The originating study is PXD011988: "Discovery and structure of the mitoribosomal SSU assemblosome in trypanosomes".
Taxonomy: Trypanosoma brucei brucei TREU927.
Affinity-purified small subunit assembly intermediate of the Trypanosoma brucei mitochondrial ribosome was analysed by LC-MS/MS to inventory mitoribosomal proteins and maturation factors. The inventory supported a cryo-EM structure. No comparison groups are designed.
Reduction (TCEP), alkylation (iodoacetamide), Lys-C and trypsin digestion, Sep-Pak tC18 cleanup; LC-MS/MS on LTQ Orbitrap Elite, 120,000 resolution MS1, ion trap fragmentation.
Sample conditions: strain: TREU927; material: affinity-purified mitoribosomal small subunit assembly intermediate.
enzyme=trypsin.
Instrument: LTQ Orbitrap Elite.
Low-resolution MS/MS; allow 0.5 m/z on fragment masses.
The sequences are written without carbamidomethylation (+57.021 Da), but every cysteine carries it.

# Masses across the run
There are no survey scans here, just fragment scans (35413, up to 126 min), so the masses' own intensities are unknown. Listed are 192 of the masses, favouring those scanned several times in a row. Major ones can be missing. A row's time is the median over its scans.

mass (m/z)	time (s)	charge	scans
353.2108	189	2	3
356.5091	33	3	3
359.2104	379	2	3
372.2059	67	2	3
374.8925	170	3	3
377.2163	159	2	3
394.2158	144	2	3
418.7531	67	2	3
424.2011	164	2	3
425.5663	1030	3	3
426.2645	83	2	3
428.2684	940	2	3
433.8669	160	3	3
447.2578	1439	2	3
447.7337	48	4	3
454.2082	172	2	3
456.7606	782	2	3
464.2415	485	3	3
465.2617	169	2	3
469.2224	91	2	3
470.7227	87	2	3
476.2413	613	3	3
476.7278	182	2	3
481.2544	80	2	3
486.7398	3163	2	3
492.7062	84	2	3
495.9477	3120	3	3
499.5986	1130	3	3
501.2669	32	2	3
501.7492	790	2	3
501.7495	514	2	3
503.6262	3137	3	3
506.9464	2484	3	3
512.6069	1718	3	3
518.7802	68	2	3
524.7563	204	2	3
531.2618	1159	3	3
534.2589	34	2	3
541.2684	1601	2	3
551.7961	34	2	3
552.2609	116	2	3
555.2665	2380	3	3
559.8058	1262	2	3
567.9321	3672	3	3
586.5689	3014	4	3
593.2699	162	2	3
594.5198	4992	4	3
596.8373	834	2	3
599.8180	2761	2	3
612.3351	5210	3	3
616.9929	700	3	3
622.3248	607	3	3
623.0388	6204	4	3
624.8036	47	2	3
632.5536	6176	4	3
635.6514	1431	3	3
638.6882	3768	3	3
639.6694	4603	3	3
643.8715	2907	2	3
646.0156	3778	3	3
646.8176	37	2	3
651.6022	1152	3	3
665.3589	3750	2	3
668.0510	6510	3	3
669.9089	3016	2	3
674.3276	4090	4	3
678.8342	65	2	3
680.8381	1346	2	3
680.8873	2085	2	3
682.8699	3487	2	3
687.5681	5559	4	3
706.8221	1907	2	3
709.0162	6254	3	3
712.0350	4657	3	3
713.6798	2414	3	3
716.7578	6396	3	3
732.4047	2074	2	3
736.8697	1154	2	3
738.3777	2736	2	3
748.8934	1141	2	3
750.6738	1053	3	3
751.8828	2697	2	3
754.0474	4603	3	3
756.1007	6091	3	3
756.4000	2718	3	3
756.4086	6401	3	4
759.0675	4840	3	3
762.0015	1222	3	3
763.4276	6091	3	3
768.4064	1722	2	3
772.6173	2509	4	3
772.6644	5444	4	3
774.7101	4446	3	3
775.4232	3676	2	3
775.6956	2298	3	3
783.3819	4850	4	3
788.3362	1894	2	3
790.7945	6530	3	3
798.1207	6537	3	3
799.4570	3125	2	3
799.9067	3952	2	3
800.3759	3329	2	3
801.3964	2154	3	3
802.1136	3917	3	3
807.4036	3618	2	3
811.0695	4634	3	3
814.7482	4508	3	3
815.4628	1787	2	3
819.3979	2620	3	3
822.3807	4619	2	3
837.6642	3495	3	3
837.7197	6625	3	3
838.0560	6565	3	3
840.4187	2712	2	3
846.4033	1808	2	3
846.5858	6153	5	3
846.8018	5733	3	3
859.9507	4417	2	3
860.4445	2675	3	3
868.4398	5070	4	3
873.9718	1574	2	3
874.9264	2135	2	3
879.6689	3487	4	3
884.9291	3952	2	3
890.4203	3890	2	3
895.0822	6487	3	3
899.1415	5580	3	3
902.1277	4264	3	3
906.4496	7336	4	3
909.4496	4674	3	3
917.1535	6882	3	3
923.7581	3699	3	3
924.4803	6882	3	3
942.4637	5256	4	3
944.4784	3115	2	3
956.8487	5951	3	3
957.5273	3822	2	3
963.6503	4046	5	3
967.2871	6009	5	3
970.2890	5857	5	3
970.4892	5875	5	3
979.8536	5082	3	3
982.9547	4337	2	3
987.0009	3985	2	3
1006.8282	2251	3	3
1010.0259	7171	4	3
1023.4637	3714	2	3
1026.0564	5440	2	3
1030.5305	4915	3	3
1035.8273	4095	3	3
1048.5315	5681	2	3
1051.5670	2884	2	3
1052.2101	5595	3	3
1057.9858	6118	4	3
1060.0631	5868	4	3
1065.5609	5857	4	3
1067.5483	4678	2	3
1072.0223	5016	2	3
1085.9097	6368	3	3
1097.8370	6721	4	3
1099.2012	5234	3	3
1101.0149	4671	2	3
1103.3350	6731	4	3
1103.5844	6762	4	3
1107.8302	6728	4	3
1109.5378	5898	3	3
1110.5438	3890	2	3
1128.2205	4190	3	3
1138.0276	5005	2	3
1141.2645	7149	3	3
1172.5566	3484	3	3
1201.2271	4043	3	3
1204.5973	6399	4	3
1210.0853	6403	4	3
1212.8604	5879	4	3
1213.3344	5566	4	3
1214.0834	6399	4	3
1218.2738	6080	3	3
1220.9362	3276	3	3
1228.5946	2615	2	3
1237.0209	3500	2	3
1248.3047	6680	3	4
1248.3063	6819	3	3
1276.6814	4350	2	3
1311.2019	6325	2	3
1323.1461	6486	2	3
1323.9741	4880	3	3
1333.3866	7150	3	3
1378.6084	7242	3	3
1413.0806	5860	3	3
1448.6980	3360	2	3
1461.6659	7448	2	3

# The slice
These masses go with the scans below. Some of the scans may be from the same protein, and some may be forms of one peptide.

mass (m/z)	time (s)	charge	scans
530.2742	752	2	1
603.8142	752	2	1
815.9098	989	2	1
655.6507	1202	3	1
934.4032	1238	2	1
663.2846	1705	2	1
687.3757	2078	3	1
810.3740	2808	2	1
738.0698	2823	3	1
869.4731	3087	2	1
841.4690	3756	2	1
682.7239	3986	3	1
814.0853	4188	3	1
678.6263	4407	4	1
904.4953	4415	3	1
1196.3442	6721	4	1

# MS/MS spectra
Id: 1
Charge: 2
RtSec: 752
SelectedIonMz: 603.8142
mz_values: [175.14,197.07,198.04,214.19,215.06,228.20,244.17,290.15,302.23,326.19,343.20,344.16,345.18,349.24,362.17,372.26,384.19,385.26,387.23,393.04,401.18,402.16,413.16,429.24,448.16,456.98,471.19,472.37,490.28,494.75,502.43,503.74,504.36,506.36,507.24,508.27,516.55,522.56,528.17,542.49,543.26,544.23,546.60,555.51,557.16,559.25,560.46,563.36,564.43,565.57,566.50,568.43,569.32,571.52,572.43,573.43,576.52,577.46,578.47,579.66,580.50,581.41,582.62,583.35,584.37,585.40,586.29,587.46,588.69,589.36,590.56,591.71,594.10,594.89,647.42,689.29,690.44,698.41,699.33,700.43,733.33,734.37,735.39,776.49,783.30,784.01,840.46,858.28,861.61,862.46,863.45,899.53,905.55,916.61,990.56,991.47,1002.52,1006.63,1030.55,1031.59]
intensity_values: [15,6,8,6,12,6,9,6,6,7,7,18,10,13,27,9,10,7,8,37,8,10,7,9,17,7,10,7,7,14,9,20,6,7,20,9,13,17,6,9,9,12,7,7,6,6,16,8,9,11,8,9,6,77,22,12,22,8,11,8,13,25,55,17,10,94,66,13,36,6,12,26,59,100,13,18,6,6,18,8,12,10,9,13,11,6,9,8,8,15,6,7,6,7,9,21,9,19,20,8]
ID: SLTEEAQVTTK (90%)
Protein: Uncharacterized protein (Tb10.6k15.1120, Q38A46)
Marked peaks: 349.24 [y3] | 576.52 [y5] | 647.42 [y6] | 776.49 [y7] | 905.55 [y8] | 1006.63 [y9] | 302.23 [b3] | 840.46 [b8-18] | 560.46 [b5 or y10^2] | 594.89 [prec-18^2] | 577.46 [y5 13C]

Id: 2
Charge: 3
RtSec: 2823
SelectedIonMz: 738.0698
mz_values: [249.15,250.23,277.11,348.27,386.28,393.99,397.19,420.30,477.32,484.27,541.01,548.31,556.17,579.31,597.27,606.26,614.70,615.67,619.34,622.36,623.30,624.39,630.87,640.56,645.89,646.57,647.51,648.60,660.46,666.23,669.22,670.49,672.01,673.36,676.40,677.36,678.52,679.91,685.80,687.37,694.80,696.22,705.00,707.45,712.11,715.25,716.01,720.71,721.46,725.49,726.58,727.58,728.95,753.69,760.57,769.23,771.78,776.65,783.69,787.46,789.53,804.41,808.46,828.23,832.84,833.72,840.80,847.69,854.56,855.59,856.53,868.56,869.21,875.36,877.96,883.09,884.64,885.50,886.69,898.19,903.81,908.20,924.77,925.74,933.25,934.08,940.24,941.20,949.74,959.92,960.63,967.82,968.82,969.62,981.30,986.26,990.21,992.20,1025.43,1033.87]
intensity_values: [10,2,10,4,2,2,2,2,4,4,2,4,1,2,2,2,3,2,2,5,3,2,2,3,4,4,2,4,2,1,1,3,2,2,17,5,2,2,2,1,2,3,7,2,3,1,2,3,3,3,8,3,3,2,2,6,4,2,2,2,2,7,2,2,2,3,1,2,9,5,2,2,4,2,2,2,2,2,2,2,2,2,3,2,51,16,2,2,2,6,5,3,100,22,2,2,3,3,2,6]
ID: YIAPLLLHTESGLQGAAGSVSK (99%)
Protein: Uncharacterized protein (Tb08.26N11.110, Q582A8)
Marked peaks: 477.32 [y5] | 548.31 [y6] | 619.34 [y7] | 676.40 [y8] | 804.41 [y9] | 884.64 [y18^2] | 933.25 [y19^2] | 968.82 [y20^2] | 277.11 [b2] | 348.27 [b3] | 705.00 [b13^2] | 868.56 [b17^2] | 249.15 [a2] | 677.36 [y8 13C]

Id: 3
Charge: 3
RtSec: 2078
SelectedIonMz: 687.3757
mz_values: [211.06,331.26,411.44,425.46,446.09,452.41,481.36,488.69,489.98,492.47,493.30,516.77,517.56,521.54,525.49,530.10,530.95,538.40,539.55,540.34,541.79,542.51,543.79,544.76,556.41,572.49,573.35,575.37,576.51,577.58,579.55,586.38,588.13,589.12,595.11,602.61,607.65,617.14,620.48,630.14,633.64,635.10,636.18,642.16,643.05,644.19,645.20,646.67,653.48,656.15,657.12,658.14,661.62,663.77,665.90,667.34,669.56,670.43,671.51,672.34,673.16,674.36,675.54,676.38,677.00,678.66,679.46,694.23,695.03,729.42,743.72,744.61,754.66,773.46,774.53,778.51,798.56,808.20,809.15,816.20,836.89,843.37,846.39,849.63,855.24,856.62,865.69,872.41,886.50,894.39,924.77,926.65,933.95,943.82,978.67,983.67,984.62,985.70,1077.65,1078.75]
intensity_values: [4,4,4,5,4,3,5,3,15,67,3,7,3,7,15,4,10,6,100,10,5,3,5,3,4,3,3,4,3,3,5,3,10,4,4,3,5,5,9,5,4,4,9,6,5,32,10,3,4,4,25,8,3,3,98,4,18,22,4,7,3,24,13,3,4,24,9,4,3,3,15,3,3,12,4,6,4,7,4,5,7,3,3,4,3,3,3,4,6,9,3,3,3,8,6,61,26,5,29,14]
ID: GHKIENVAEVPLVVEDGVR (99%)
Protein: Large ribosomal subunit protein uL4 (RPL4, P49669)
Marked peaks: 331.26 [y3] | 575.37 [y5] | 674.36 [y6] | 773.46 [y7] | 886.50 [y8] | 983.67 [y9] | 492.47 [y9^2] | 778.51 [b7] | 978.67 [b9] | 489.98 [b9^2] | 1077.65 [b10] | 539.55 [b10^2] | 588.13 [b11^2] | 644.19 [b12^2] | 743.72 [b14^2] | 894.39 [b17^2] | 943.82 [b18^2] | 675.54 [y6 13C] | 774.53 [y7 13C] | 984.62 [y9 13C] | 1078.75 [b10 13C]

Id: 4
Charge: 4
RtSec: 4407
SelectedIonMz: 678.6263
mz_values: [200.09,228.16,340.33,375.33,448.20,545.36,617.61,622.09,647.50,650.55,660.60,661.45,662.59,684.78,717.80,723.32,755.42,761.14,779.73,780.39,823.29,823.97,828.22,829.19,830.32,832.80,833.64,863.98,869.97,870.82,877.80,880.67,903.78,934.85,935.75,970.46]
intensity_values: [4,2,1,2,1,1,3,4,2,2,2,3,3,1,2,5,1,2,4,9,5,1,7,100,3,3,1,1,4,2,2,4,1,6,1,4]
ID: NIFGLDLANVNSLNLLHLAPGGHVGR (90%)
Protein: Large ribosomal subunit protein uL4 (RPL4, P49669)
Marked peaks: 828.22 [y16^2] | 934.85 [y18^2] | 970.46 [y19^2] | 723.32 [y21^3] | 829.19 [y24^3] | 228.16 [b2] | 660.60 [b6] | 661.45 [y7-18] | 200.09 [a2]

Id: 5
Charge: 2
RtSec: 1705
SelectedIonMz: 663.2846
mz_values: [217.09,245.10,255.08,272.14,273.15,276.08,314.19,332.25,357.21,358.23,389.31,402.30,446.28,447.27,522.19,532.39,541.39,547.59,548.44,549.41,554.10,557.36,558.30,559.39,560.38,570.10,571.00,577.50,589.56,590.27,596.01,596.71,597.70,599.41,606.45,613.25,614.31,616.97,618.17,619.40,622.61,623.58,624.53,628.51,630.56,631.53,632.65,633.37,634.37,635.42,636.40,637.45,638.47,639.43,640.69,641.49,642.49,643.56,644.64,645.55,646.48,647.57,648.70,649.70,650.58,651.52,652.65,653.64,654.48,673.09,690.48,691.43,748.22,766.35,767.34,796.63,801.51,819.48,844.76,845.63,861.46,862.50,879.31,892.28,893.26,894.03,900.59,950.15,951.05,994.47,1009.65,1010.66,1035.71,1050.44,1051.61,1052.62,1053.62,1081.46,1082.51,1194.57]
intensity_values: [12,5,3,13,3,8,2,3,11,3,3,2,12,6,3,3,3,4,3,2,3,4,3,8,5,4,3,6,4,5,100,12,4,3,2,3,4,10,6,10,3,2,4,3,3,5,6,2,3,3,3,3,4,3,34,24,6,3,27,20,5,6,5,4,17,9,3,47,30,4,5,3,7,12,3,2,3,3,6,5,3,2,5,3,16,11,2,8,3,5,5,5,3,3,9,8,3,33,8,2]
ID: MISDLDEMDEK (99%)
Protein: Uncharacterized protein (Tb10.6k15.1120, Q38A46)
Marked peaks: 276.08 [y2] | 522.19 [y4] | 766.35 [y6] | 879.31 [y7] | 994.47 [y8] | 1081.46 [y9] | 1194.57 [y10] | 245.10 [b2] | 332.25 [b3] | 1050.44 [b9] | 633.37 [y5-18] | 861.46 [y7-18] | 314.19 [b3-18] | 217.09 [a2] | 767.34 [y6 13C] | 1082.51 [y9 13C]

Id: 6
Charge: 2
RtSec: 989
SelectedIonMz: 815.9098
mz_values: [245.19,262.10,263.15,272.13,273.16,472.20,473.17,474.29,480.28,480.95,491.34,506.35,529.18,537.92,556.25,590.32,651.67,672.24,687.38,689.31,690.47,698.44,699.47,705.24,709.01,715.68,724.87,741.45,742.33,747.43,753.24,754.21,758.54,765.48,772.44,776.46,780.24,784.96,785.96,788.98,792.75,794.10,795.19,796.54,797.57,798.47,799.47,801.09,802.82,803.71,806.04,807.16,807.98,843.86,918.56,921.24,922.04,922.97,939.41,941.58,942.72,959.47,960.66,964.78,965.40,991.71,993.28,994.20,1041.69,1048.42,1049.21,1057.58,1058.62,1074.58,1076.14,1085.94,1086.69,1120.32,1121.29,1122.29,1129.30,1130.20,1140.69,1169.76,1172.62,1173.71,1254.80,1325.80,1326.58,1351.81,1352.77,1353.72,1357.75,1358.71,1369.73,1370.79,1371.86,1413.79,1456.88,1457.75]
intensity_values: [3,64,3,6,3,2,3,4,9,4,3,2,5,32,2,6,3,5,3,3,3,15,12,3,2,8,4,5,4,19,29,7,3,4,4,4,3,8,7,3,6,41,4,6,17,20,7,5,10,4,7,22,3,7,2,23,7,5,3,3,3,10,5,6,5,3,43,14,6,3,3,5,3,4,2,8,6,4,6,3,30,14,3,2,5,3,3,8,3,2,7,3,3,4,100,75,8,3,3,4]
ID: TVGAIDDVNRVNDSR (99%)
Protein: Large ribosomal subunit protein uL4 (RPL4, P49669)
Marked peaks: 262.10 [y2] | 491.34 [y4] | 590.32 [y5] | 959.47 [y8] | 480.28 [y8^2] | 1074.58 [y9] | 537.92 [y9^2] | 715.68 [y13^2] | 672.24 [b7] | 1041.69 [b10] | 1140.69 [b11] | 1254.80 [b12] | 1369.73 [b13] | 245.19 [y2-17] | 473.17 [y4-18] | 753.24 [b8-18] | 807.16 [prec-18^2] | 754.21 [b8-18 13C] | 960.66 [y8 13C] | 1370.79 [b13 13C]

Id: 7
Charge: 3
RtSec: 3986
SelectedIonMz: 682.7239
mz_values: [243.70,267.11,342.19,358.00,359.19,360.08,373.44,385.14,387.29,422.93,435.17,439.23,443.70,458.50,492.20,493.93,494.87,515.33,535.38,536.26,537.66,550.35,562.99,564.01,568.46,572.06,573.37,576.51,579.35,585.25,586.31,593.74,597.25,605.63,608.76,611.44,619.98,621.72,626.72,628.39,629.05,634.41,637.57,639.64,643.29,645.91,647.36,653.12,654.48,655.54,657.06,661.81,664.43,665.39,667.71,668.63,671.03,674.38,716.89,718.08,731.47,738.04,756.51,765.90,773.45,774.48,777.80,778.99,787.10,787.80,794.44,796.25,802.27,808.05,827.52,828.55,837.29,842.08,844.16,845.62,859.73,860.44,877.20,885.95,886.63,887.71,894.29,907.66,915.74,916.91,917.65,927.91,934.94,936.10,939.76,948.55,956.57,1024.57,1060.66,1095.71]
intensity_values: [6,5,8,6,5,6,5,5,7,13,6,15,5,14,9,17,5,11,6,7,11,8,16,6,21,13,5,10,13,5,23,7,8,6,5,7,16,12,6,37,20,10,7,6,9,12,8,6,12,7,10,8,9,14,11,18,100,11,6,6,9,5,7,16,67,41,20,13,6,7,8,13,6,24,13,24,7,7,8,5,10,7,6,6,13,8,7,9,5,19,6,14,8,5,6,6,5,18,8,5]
ID: RFAVVSALAASSLPALVMSR (99%)
Protein: Large ribosomal subunit protein uL4 (RPL4, P49669)
Marked peaks: 492.20 [y4] | 773.45 [y7] | 886.63 [y8] | 1060.66 [y10] | 787.10 [y16^2] | 573.37 [b5] | 731.47 [b7] | 422.93 [b8^2] | 458.50 [b9^2] | 493.93 [b10^2] | 537.66 [b11^2] | 643.29 [b6-17] | 572.06 [b12-18^2] | 628.39 [b13-18^2] | 774.48 [y7 13C] | 887.71 [y8 13C]

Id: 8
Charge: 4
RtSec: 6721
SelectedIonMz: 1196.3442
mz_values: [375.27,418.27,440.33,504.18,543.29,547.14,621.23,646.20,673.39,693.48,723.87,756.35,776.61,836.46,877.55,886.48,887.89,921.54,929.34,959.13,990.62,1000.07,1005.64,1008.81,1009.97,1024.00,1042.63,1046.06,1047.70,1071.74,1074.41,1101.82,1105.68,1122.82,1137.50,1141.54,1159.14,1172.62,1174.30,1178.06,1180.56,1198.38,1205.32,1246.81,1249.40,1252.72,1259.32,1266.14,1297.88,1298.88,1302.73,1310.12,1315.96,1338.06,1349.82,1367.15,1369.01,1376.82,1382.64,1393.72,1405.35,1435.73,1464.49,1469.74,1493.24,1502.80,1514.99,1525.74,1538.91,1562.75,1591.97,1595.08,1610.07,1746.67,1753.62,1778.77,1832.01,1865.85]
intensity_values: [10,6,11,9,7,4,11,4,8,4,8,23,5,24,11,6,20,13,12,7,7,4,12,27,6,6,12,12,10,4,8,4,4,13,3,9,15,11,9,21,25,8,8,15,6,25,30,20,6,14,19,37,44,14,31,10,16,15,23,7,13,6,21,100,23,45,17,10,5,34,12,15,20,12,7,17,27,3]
ID: not identified

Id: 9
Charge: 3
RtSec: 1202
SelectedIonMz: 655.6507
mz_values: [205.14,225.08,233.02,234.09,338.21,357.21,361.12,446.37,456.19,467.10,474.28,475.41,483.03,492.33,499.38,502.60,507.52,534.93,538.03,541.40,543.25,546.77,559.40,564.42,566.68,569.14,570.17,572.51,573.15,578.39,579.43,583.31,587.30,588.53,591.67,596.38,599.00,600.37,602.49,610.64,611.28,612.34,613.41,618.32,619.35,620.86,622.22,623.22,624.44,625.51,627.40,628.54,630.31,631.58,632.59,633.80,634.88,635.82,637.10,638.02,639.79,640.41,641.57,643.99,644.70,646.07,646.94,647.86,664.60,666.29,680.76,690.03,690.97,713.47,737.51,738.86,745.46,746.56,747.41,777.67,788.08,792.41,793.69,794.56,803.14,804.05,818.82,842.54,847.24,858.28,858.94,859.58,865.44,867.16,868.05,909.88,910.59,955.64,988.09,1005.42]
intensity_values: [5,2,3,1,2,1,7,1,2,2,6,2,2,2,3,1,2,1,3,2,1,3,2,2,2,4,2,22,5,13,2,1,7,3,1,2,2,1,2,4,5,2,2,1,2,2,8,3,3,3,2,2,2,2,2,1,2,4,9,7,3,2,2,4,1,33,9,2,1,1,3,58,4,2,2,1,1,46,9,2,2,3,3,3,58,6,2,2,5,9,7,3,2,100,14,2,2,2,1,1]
ID: TMQLLASQECGKEDQVK (99%)
Protein: Uncharacterized protein (Tb08.26N11.110, Q582A8)
Marked peaks: 546.77 [y9^2] | 690.03 [y12^2] | 803.14 [y14^2] | 867.16 [y15^2] | 578.39 [y15^3] | 622.22 [y16^3] | 233.02 [b2] | 361.12 [b3] | 474.28 [b4] | 587.30 [b5] | 456.19 [b4-18] | 640.41 [b6-18] | 205.14 [a2] | 572.51 [y15-18^3 or b10-18^2] | 746.56 [y13^2 or y6] | 858.28 [y15-18^2 or y15-17^2] | 475.41 [b4 13C]

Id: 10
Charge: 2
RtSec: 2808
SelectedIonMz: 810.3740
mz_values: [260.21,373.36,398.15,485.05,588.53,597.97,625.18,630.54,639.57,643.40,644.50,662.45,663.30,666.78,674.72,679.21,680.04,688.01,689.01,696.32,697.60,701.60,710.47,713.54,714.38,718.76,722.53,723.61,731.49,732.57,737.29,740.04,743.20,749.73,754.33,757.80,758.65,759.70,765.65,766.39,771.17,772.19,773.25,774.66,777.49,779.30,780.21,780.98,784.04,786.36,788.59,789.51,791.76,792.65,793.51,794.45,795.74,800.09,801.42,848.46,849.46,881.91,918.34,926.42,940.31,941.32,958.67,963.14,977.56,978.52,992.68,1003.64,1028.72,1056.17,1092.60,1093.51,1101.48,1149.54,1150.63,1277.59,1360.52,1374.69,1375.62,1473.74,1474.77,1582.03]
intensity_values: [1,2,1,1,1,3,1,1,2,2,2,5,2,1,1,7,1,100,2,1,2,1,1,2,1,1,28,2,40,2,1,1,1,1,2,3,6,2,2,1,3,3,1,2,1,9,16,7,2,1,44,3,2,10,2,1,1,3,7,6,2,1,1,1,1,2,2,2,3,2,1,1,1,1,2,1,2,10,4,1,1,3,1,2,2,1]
ID: ASSPQGDEWCELLK (99%)
Protein: Uncharacterized protein (Tb10.6k15.1120, Q38A46)
Marked peaks: 662.45 [y5] | 848.46 [y6] | 977.56 [y7] | 1092.60 [y8] | 1149.54 [y9] | 1374.69 [y11] | 688.01 [y11^2] | 731.49 [y12^2] | 722.53 [y12-18^2] | 801.42 [prec-18^2] | 663.30 [y5 13C] | 849.46 [y6 13C] | 978.52 [y7 13C] | 1093.51 [y8 13C] | 1150.63 [y9 13C] | 1375.62 [y11 13C]

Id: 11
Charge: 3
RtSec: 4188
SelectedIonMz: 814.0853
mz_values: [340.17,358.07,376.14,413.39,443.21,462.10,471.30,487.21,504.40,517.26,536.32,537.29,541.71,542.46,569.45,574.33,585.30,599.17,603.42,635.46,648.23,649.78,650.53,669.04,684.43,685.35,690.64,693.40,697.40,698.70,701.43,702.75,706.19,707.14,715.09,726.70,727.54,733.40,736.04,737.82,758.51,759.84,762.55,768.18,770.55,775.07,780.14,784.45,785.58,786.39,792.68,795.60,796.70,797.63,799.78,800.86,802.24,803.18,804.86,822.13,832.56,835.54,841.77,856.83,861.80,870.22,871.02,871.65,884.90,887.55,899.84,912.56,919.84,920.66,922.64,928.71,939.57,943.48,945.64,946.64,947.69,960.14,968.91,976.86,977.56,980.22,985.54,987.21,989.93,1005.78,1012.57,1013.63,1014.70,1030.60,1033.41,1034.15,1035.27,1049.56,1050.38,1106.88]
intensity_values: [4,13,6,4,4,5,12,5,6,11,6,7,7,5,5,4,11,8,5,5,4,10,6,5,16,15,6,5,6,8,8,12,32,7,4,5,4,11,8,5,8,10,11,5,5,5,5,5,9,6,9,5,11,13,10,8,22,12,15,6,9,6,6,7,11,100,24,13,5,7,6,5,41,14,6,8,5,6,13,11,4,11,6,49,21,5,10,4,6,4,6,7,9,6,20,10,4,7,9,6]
ID: EDMLNVTNIITNCPHALPIFK (99%)
Protein: Uncharacterized protein (Tb10.6k15.1120, Q38A46)
Marked peaks: 504.40 [y4] | 922.64 [y8] | 649.78 [y11^2] | 706.19 [y12^2] | 762.55 [y13^2] | 870.22 [y15^2] | 919.84 [y16^2] | 976.86 [y17^2] | 1033.41 [y18^2] | 376.14 [b3] | 1030.60 [b9] | 759.84 [b13^2] | 358.07 [b3-18] | 585.30 [b5-18] | 960.14 [b17-18^2] | 471.30 [y12^3 or b4-18]

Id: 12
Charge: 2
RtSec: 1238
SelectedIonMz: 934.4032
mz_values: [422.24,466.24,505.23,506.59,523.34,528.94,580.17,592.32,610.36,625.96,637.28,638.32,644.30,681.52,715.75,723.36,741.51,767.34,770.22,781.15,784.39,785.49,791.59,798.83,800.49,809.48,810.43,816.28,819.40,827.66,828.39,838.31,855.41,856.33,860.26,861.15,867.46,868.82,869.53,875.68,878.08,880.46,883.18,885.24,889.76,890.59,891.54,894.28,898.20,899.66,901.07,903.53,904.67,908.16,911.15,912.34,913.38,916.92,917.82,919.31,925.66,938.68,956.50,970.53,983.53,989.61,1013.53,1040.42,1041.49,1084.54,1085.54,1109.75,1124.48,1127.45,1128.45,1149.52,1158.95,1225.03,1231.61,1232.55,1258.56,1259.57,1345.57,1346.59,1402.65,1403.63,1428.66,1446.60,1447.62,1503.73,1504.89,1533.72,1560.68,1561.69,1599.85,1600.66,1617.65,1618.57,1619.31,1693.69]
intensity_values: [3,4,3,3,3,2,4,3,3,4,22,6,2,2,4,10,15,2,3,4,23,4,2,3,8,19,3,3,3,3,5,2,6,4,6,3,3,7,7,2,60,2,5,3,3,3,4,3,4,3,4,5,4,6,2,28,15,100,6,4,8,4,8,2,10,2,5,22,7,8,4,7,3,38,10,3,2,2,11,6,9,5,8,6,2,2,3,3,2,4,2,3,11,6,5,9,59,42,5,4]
ID: IHGGGTSMSGAGAFGNMCR (99%)
Protein: Large ribosomal subunit protein uL4 (RPL4, P49669)
Marked peaks: 466.24 [y3] | 637.28 [y5] | 784.39 [y6] | 855.41 [y7] | 912.34 [y8] | 983.53 [y9] | 1040.42 [y10] | 1127.45 [y11] | 1258.56 [y12] | 1345.57 [y13] | 1446.60 [y14] | 1503.73 [y15] | 1560.68 [y16] | 1617.65 [y17] | 809.48 [y17^2] | 878.08 [y18^2] | 422.24 [b5] | 523.34 [b6] | 610.36 [b7] | 741.51 [b8] | 828.39 [b9] | 956.50 [b11] | 1013.53 [b12] | 1084.54 [b13] | 1231.61 [b14] | 1402.65 [b16] | 1533.72 [b17] | 1693.69 [b18] | 1428.66 [y14-18] | 1600.66 [y17-17] | 505.23 [b6-18] | 592.32 [b7-18] | 723.36 [b8-18] | 867.46 [b10-18] | 800.49 [y17-18^2 or a9] | 638.32 [y5 13C] | 785.49 [y6 13C] | 856.33 [y7 13C] | 913.38 [y8 13C] | 1041.49 [y10 13C] | 1085.54 [b13 13C] | 1128.45 [y11 13C] | 1232.55 [b14 13C] | 1259.57 [y12 13C] | 1346.59 [y13 13C] | 1447.62 [y14 13C] | 1504.89 [y15 13C] | 1561.69 [y16 13C] | 1618.57 [y17 13C]

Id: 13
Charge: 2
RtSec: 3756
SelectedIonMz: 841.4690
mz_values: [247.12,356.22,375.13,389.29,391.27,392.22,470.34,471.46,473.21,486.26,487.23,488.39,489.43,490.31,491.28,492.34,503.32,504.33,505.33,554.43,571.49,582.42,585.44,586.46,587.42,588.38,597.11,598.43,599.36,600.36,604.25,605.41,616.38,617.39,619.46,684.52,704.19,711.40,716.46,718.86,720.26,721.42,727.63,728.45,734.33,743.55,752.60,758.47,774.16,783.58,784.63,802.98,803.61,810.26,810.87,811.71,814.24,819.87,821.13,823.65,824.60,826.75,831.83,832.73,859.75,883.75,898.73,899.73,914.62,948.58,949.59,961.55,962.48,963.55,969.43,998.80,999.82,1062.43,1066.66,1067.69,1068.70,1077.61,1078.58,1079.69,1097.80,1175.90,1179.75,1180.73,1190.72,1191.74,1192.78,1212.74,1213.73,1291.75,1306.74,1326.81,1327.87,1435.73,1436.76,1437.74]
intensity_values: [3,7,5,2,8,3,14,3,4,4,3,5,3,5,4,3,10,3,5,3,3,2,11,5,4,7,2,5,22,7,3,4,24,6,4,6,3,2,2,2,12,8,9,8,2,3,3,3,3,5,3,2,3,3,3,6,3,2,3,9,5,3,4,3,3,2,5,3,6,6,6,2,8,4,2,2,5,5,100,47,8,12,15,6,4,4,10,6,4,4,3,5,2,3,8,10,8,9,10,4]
ID: NLQFLPADVVDPVVR (99%)
Protein: Uncharacterized protein (Tb10.6k15.1120, Q38A46)
Marked peaks: 470.34 [y4] | 585.44 [y5] | 684.52 [y6] | 783.58 [y7] | 1066.66 [y10] | 1179.75 [y11] | 1326.81 [y12] | 356.22 [b3] | 503.32 [b4] | 616.38 [b5] | 1097.80 [b10] | 1212.74 [b11] | 1436.76 [y13-18] | 486.26 [b4-17] | 598.43 [b5-18] | 599.36 [b5-17] | 1291.75 [b12-18] | 588.38 [a5] | 471.46 [y4 13C] | 504.33 [b4 13C] | 586.46 [y5 13C] | 600.36 [b5-17 13C] | 617.39 [b5 13C] | 1067.69 [y10 13C] | 1180.73 [y11 13C] | 1213.73 [b11 13C] | 1327.87 [y12 13C]

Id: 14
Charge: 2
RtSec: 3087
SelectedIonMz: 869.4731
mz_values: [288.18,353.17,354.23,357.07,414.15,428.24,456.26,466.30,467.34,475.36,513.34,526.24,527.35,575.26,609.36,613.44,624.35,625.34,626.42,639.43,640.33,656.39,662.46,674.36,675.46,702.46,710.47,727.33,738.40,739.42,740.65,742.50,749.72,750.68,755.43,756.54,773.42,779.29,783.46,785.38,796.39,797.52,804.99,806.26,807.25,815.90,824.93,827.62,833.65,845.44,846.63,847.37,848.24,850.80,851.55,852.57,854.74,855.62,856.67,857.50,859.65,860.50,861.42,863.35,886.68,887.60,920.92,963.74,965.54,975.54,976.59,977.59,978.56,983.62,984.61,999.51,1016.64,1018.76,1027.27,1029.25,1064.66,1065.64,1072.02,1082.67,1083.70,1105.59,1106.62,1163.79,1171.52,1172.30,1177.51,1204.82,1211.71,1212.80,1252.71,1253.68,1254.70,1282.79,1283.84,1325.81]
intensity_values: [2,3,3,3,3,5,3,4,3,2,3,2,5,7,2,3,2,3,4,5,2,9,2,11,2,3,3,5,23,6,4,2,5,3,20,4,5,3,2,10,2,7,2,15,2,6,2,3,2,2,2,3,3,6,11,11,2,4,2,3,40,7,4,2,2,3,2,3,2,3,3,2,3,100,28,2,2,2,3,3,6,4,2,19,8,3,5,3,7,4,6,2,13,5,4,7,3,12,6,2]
Compared with scan 3, the neutral mass is about 322.17 Da lighter. Shared peaks include scan 3's y5, y6, y7 and y9. Moved by the same mass: scan 3's b7 to 456.26 (b4 here), b9 to 656.39 (b6 here), b10 to 755.43 (b7 here).
ID: IENVAEVPLVVEDGVR (99%)
Protein: Large ribosomal subunit protein uL4 (RPL4, P49669)
Marked peaks: 575.26 [y5] | 674.36 [y6] | 773.42 [y7] | 983.62 [y9] | 1082.67 [y10] | 1211.71 [y11] | 1282.79 [y12] | 456.26 [b4] | 527.35 [b5] | 656.39 [b6] | 755.43 [b7] | 1163.79 [b11] | 639.43 [b6-17] | 738.40 [b7-17] | 640.33 [b6-17 13C] | 675.46 [y6 13C] | 739.42 [b7-17 13C] | 984.61 [y9 13C] | 1083.70 [y10 13C] | 1212.80 [y11 13C] | 1283.84 [y12 13C]

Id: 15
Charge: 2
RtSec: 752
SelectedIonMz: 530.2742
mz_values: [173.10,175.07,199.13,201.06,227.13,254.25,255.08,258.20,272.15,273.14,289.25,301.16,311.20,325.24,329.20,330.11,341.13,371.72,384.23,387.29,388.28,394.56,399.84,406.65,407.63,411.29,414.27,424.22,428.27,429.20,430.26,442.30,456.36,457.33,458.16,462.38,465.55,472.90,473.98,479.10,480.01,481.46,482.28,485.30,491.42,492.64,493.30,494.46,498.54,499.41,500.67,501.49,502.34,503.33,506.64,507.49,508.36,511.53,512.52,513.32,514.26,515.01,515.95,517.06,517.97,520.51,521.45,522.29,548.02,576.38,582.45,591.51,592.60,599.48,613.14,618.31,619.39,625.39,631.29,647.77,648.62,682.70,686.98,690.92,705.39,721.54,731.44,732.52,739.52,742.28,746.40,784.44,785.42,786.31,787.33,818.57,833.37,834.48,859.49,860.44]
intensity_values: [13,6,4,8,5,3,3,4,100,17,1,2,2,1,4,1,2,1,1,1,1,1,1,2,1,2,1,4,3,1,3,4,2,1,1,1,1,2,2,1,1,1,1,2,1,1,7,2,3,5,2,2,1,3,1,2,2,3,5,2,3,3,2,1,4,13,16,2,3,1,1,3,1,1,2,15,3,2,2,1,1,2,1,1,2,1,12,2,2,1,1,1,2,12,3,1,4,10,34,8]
ID: TVGAIDDVNR (99%)
Protein: Large ribosomal subunit protein uL4 (RPL4, P49669)
Marked peaks: 175.07 [y1] | 503.33 [y4] | 618.31 [y5] | 731.44 [y6] | 859.49 [y8] | 430.26 [y8^2] | 201.06 [b2] | 258.20 [b3] | 329.20 [b4] | 442.30 [b5] | 272.15 [y2-17] | 785.42 [y7-17] | 424.22 [b5-18] | 173.10 [a2] | 521.45 [prec-18^2] | 619.39 [y5 13C] | 732.52 [y6 13C] | 860.44 [y8 13C]

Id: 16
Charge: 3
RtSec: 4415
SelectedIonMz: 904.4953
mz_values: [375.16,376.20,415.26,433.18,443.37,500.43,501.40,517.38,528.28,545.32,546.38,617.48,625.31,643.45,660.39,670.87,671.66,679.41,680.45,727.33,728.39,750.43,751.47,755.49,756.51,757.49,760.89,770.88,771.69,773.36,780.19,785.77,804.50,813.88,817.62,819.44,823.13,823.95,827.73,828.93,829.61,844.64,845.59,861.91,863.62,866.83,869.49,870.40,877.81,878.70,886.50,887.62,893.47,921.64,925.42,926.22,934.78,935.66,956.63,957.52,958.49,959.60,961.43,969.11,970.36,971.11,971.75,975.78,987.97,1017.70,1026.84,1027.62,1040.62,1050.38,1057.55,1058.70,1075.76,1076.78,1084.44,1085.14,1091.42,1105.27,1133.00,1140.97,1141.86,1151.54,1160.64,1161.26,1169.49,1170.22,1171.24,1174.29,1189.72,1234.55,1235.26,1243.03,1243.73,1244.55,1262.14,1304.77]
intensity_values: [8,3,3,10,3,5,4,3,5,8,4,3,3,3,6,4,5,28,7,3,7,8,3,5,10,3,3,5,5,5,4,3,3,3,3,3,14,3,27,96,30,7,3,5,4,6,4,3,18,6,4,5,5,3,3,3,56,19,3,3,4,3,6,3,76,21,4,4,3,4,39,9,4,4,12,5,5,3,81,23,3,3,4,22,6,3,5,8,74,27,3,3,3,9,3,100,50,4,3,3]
The same neutral mass as scan 4, in a different charge state and at about the same time. Recurring here: scan 4's b6, y18^2, y19^2 and y24^3.
ID: NIFGLDLANVNSLNLLHLAPGGHVGR (99%)
Protein: Large ribosomal subunit protein uL4 (RPL4, P49669)
Marked peaks: 679.41 [y7] | 750.43 [y8] | 863.62 [y9] | 877.81 [y17^2] | 934.78 [y18^2] | 970.36 [y19^2] | 1026.84 [y20^2] | 1084.44 [y21^2] | 1140.97 [y22^2] | 1169.49 [y23^2] | 1243.03 [y24^2] | 828.93 [y24^3] | 375.16 [b3] | 545.32 [b5] | 660.39 [b6] | 773.36 [b7] | 958.49 [b9] | 1057.55 [b10] | 756.51 [b7-17] | 1085.14 [b21-18^2] | 823.13 [y24-18^3 or y24-17^3] | 827.73 [b24^3 or y16^2] | 376.20 [b3 13C] | 680.45 [y7 13C] | 751.47 [y8 13C] | 757.49 [b7-17 13C] | 959.60 [b9 13C] | 1058.70 [b10 13C]

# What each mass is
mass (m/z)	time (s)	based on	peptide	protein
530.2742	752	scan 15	TVGAIDDVNR	RPL4
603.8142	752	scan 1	SLTEEAQVTTK	Uncharacterized protein (Q38A46)
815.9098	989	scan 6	TVGAIDDVNRVNDSR	RPL4
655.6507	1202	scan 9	TMQLLASQECGKEDQVK	Tb08.26N11.110
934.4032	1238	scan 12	IHGGGTSMSGAGAFGNMCR	RPL4
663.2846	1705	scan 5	MISDLDEMDEK	Uncharacterized protein (Q38A46)
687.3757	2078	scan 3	GHKIENVAEVPLVVEDGVR	RPL4
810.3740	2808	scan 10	ASSPQGDEWCELLK	Uncharacterized protein (Q38A46)
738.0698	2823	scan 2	YIAPLLLHTESGLQGAAGSVSK	Tb08.26N11.110
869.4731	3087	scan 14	IENVAEVPLVVEDGVR	RPL4
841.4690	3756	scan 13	NLQFLPADVVDPVVR	Uncharacterized protein (Q38A46)
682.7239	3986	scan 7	RFAVVSALAASSLPALVMSR	RPL4
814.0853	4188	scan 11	EDMLNVTNIITNCPHALPIFK	Uncharacterized protein (Q38A46)
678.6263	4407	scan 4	NIFGLDLANVNSLNLLHLAPGGHVGR	RPL4
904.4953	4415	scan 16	NIFGLDLANVNSLNLLHLAPGGHVGR	RPL4
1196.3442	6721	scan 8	unassigned	-

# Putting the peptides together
- Scans 1, 5, 10, 11 and 13: 5 peptides of Uncharacterized protein (Tb10.6k15.1120, Q38A46). These scans cover residues 45-65, 222-236, 492-505, 733-743 and 919-929 of its 957 residues.
- Scans 2 and 9: 2 peptides of Uncharacterized protein (Tb08.26N11.110, Q582A8). These scans cover residues 169-185 and 413-434 of its 587 residues.
- Scans 3, 4, 6, 7, 12, 14, 15 and 16: 7 peptides of Large ribosomal subunit protein uL4 (RPL4, P49669). These scans cover residues 78-96, 120-158, 172-186 and 221-246 of its 374 residues.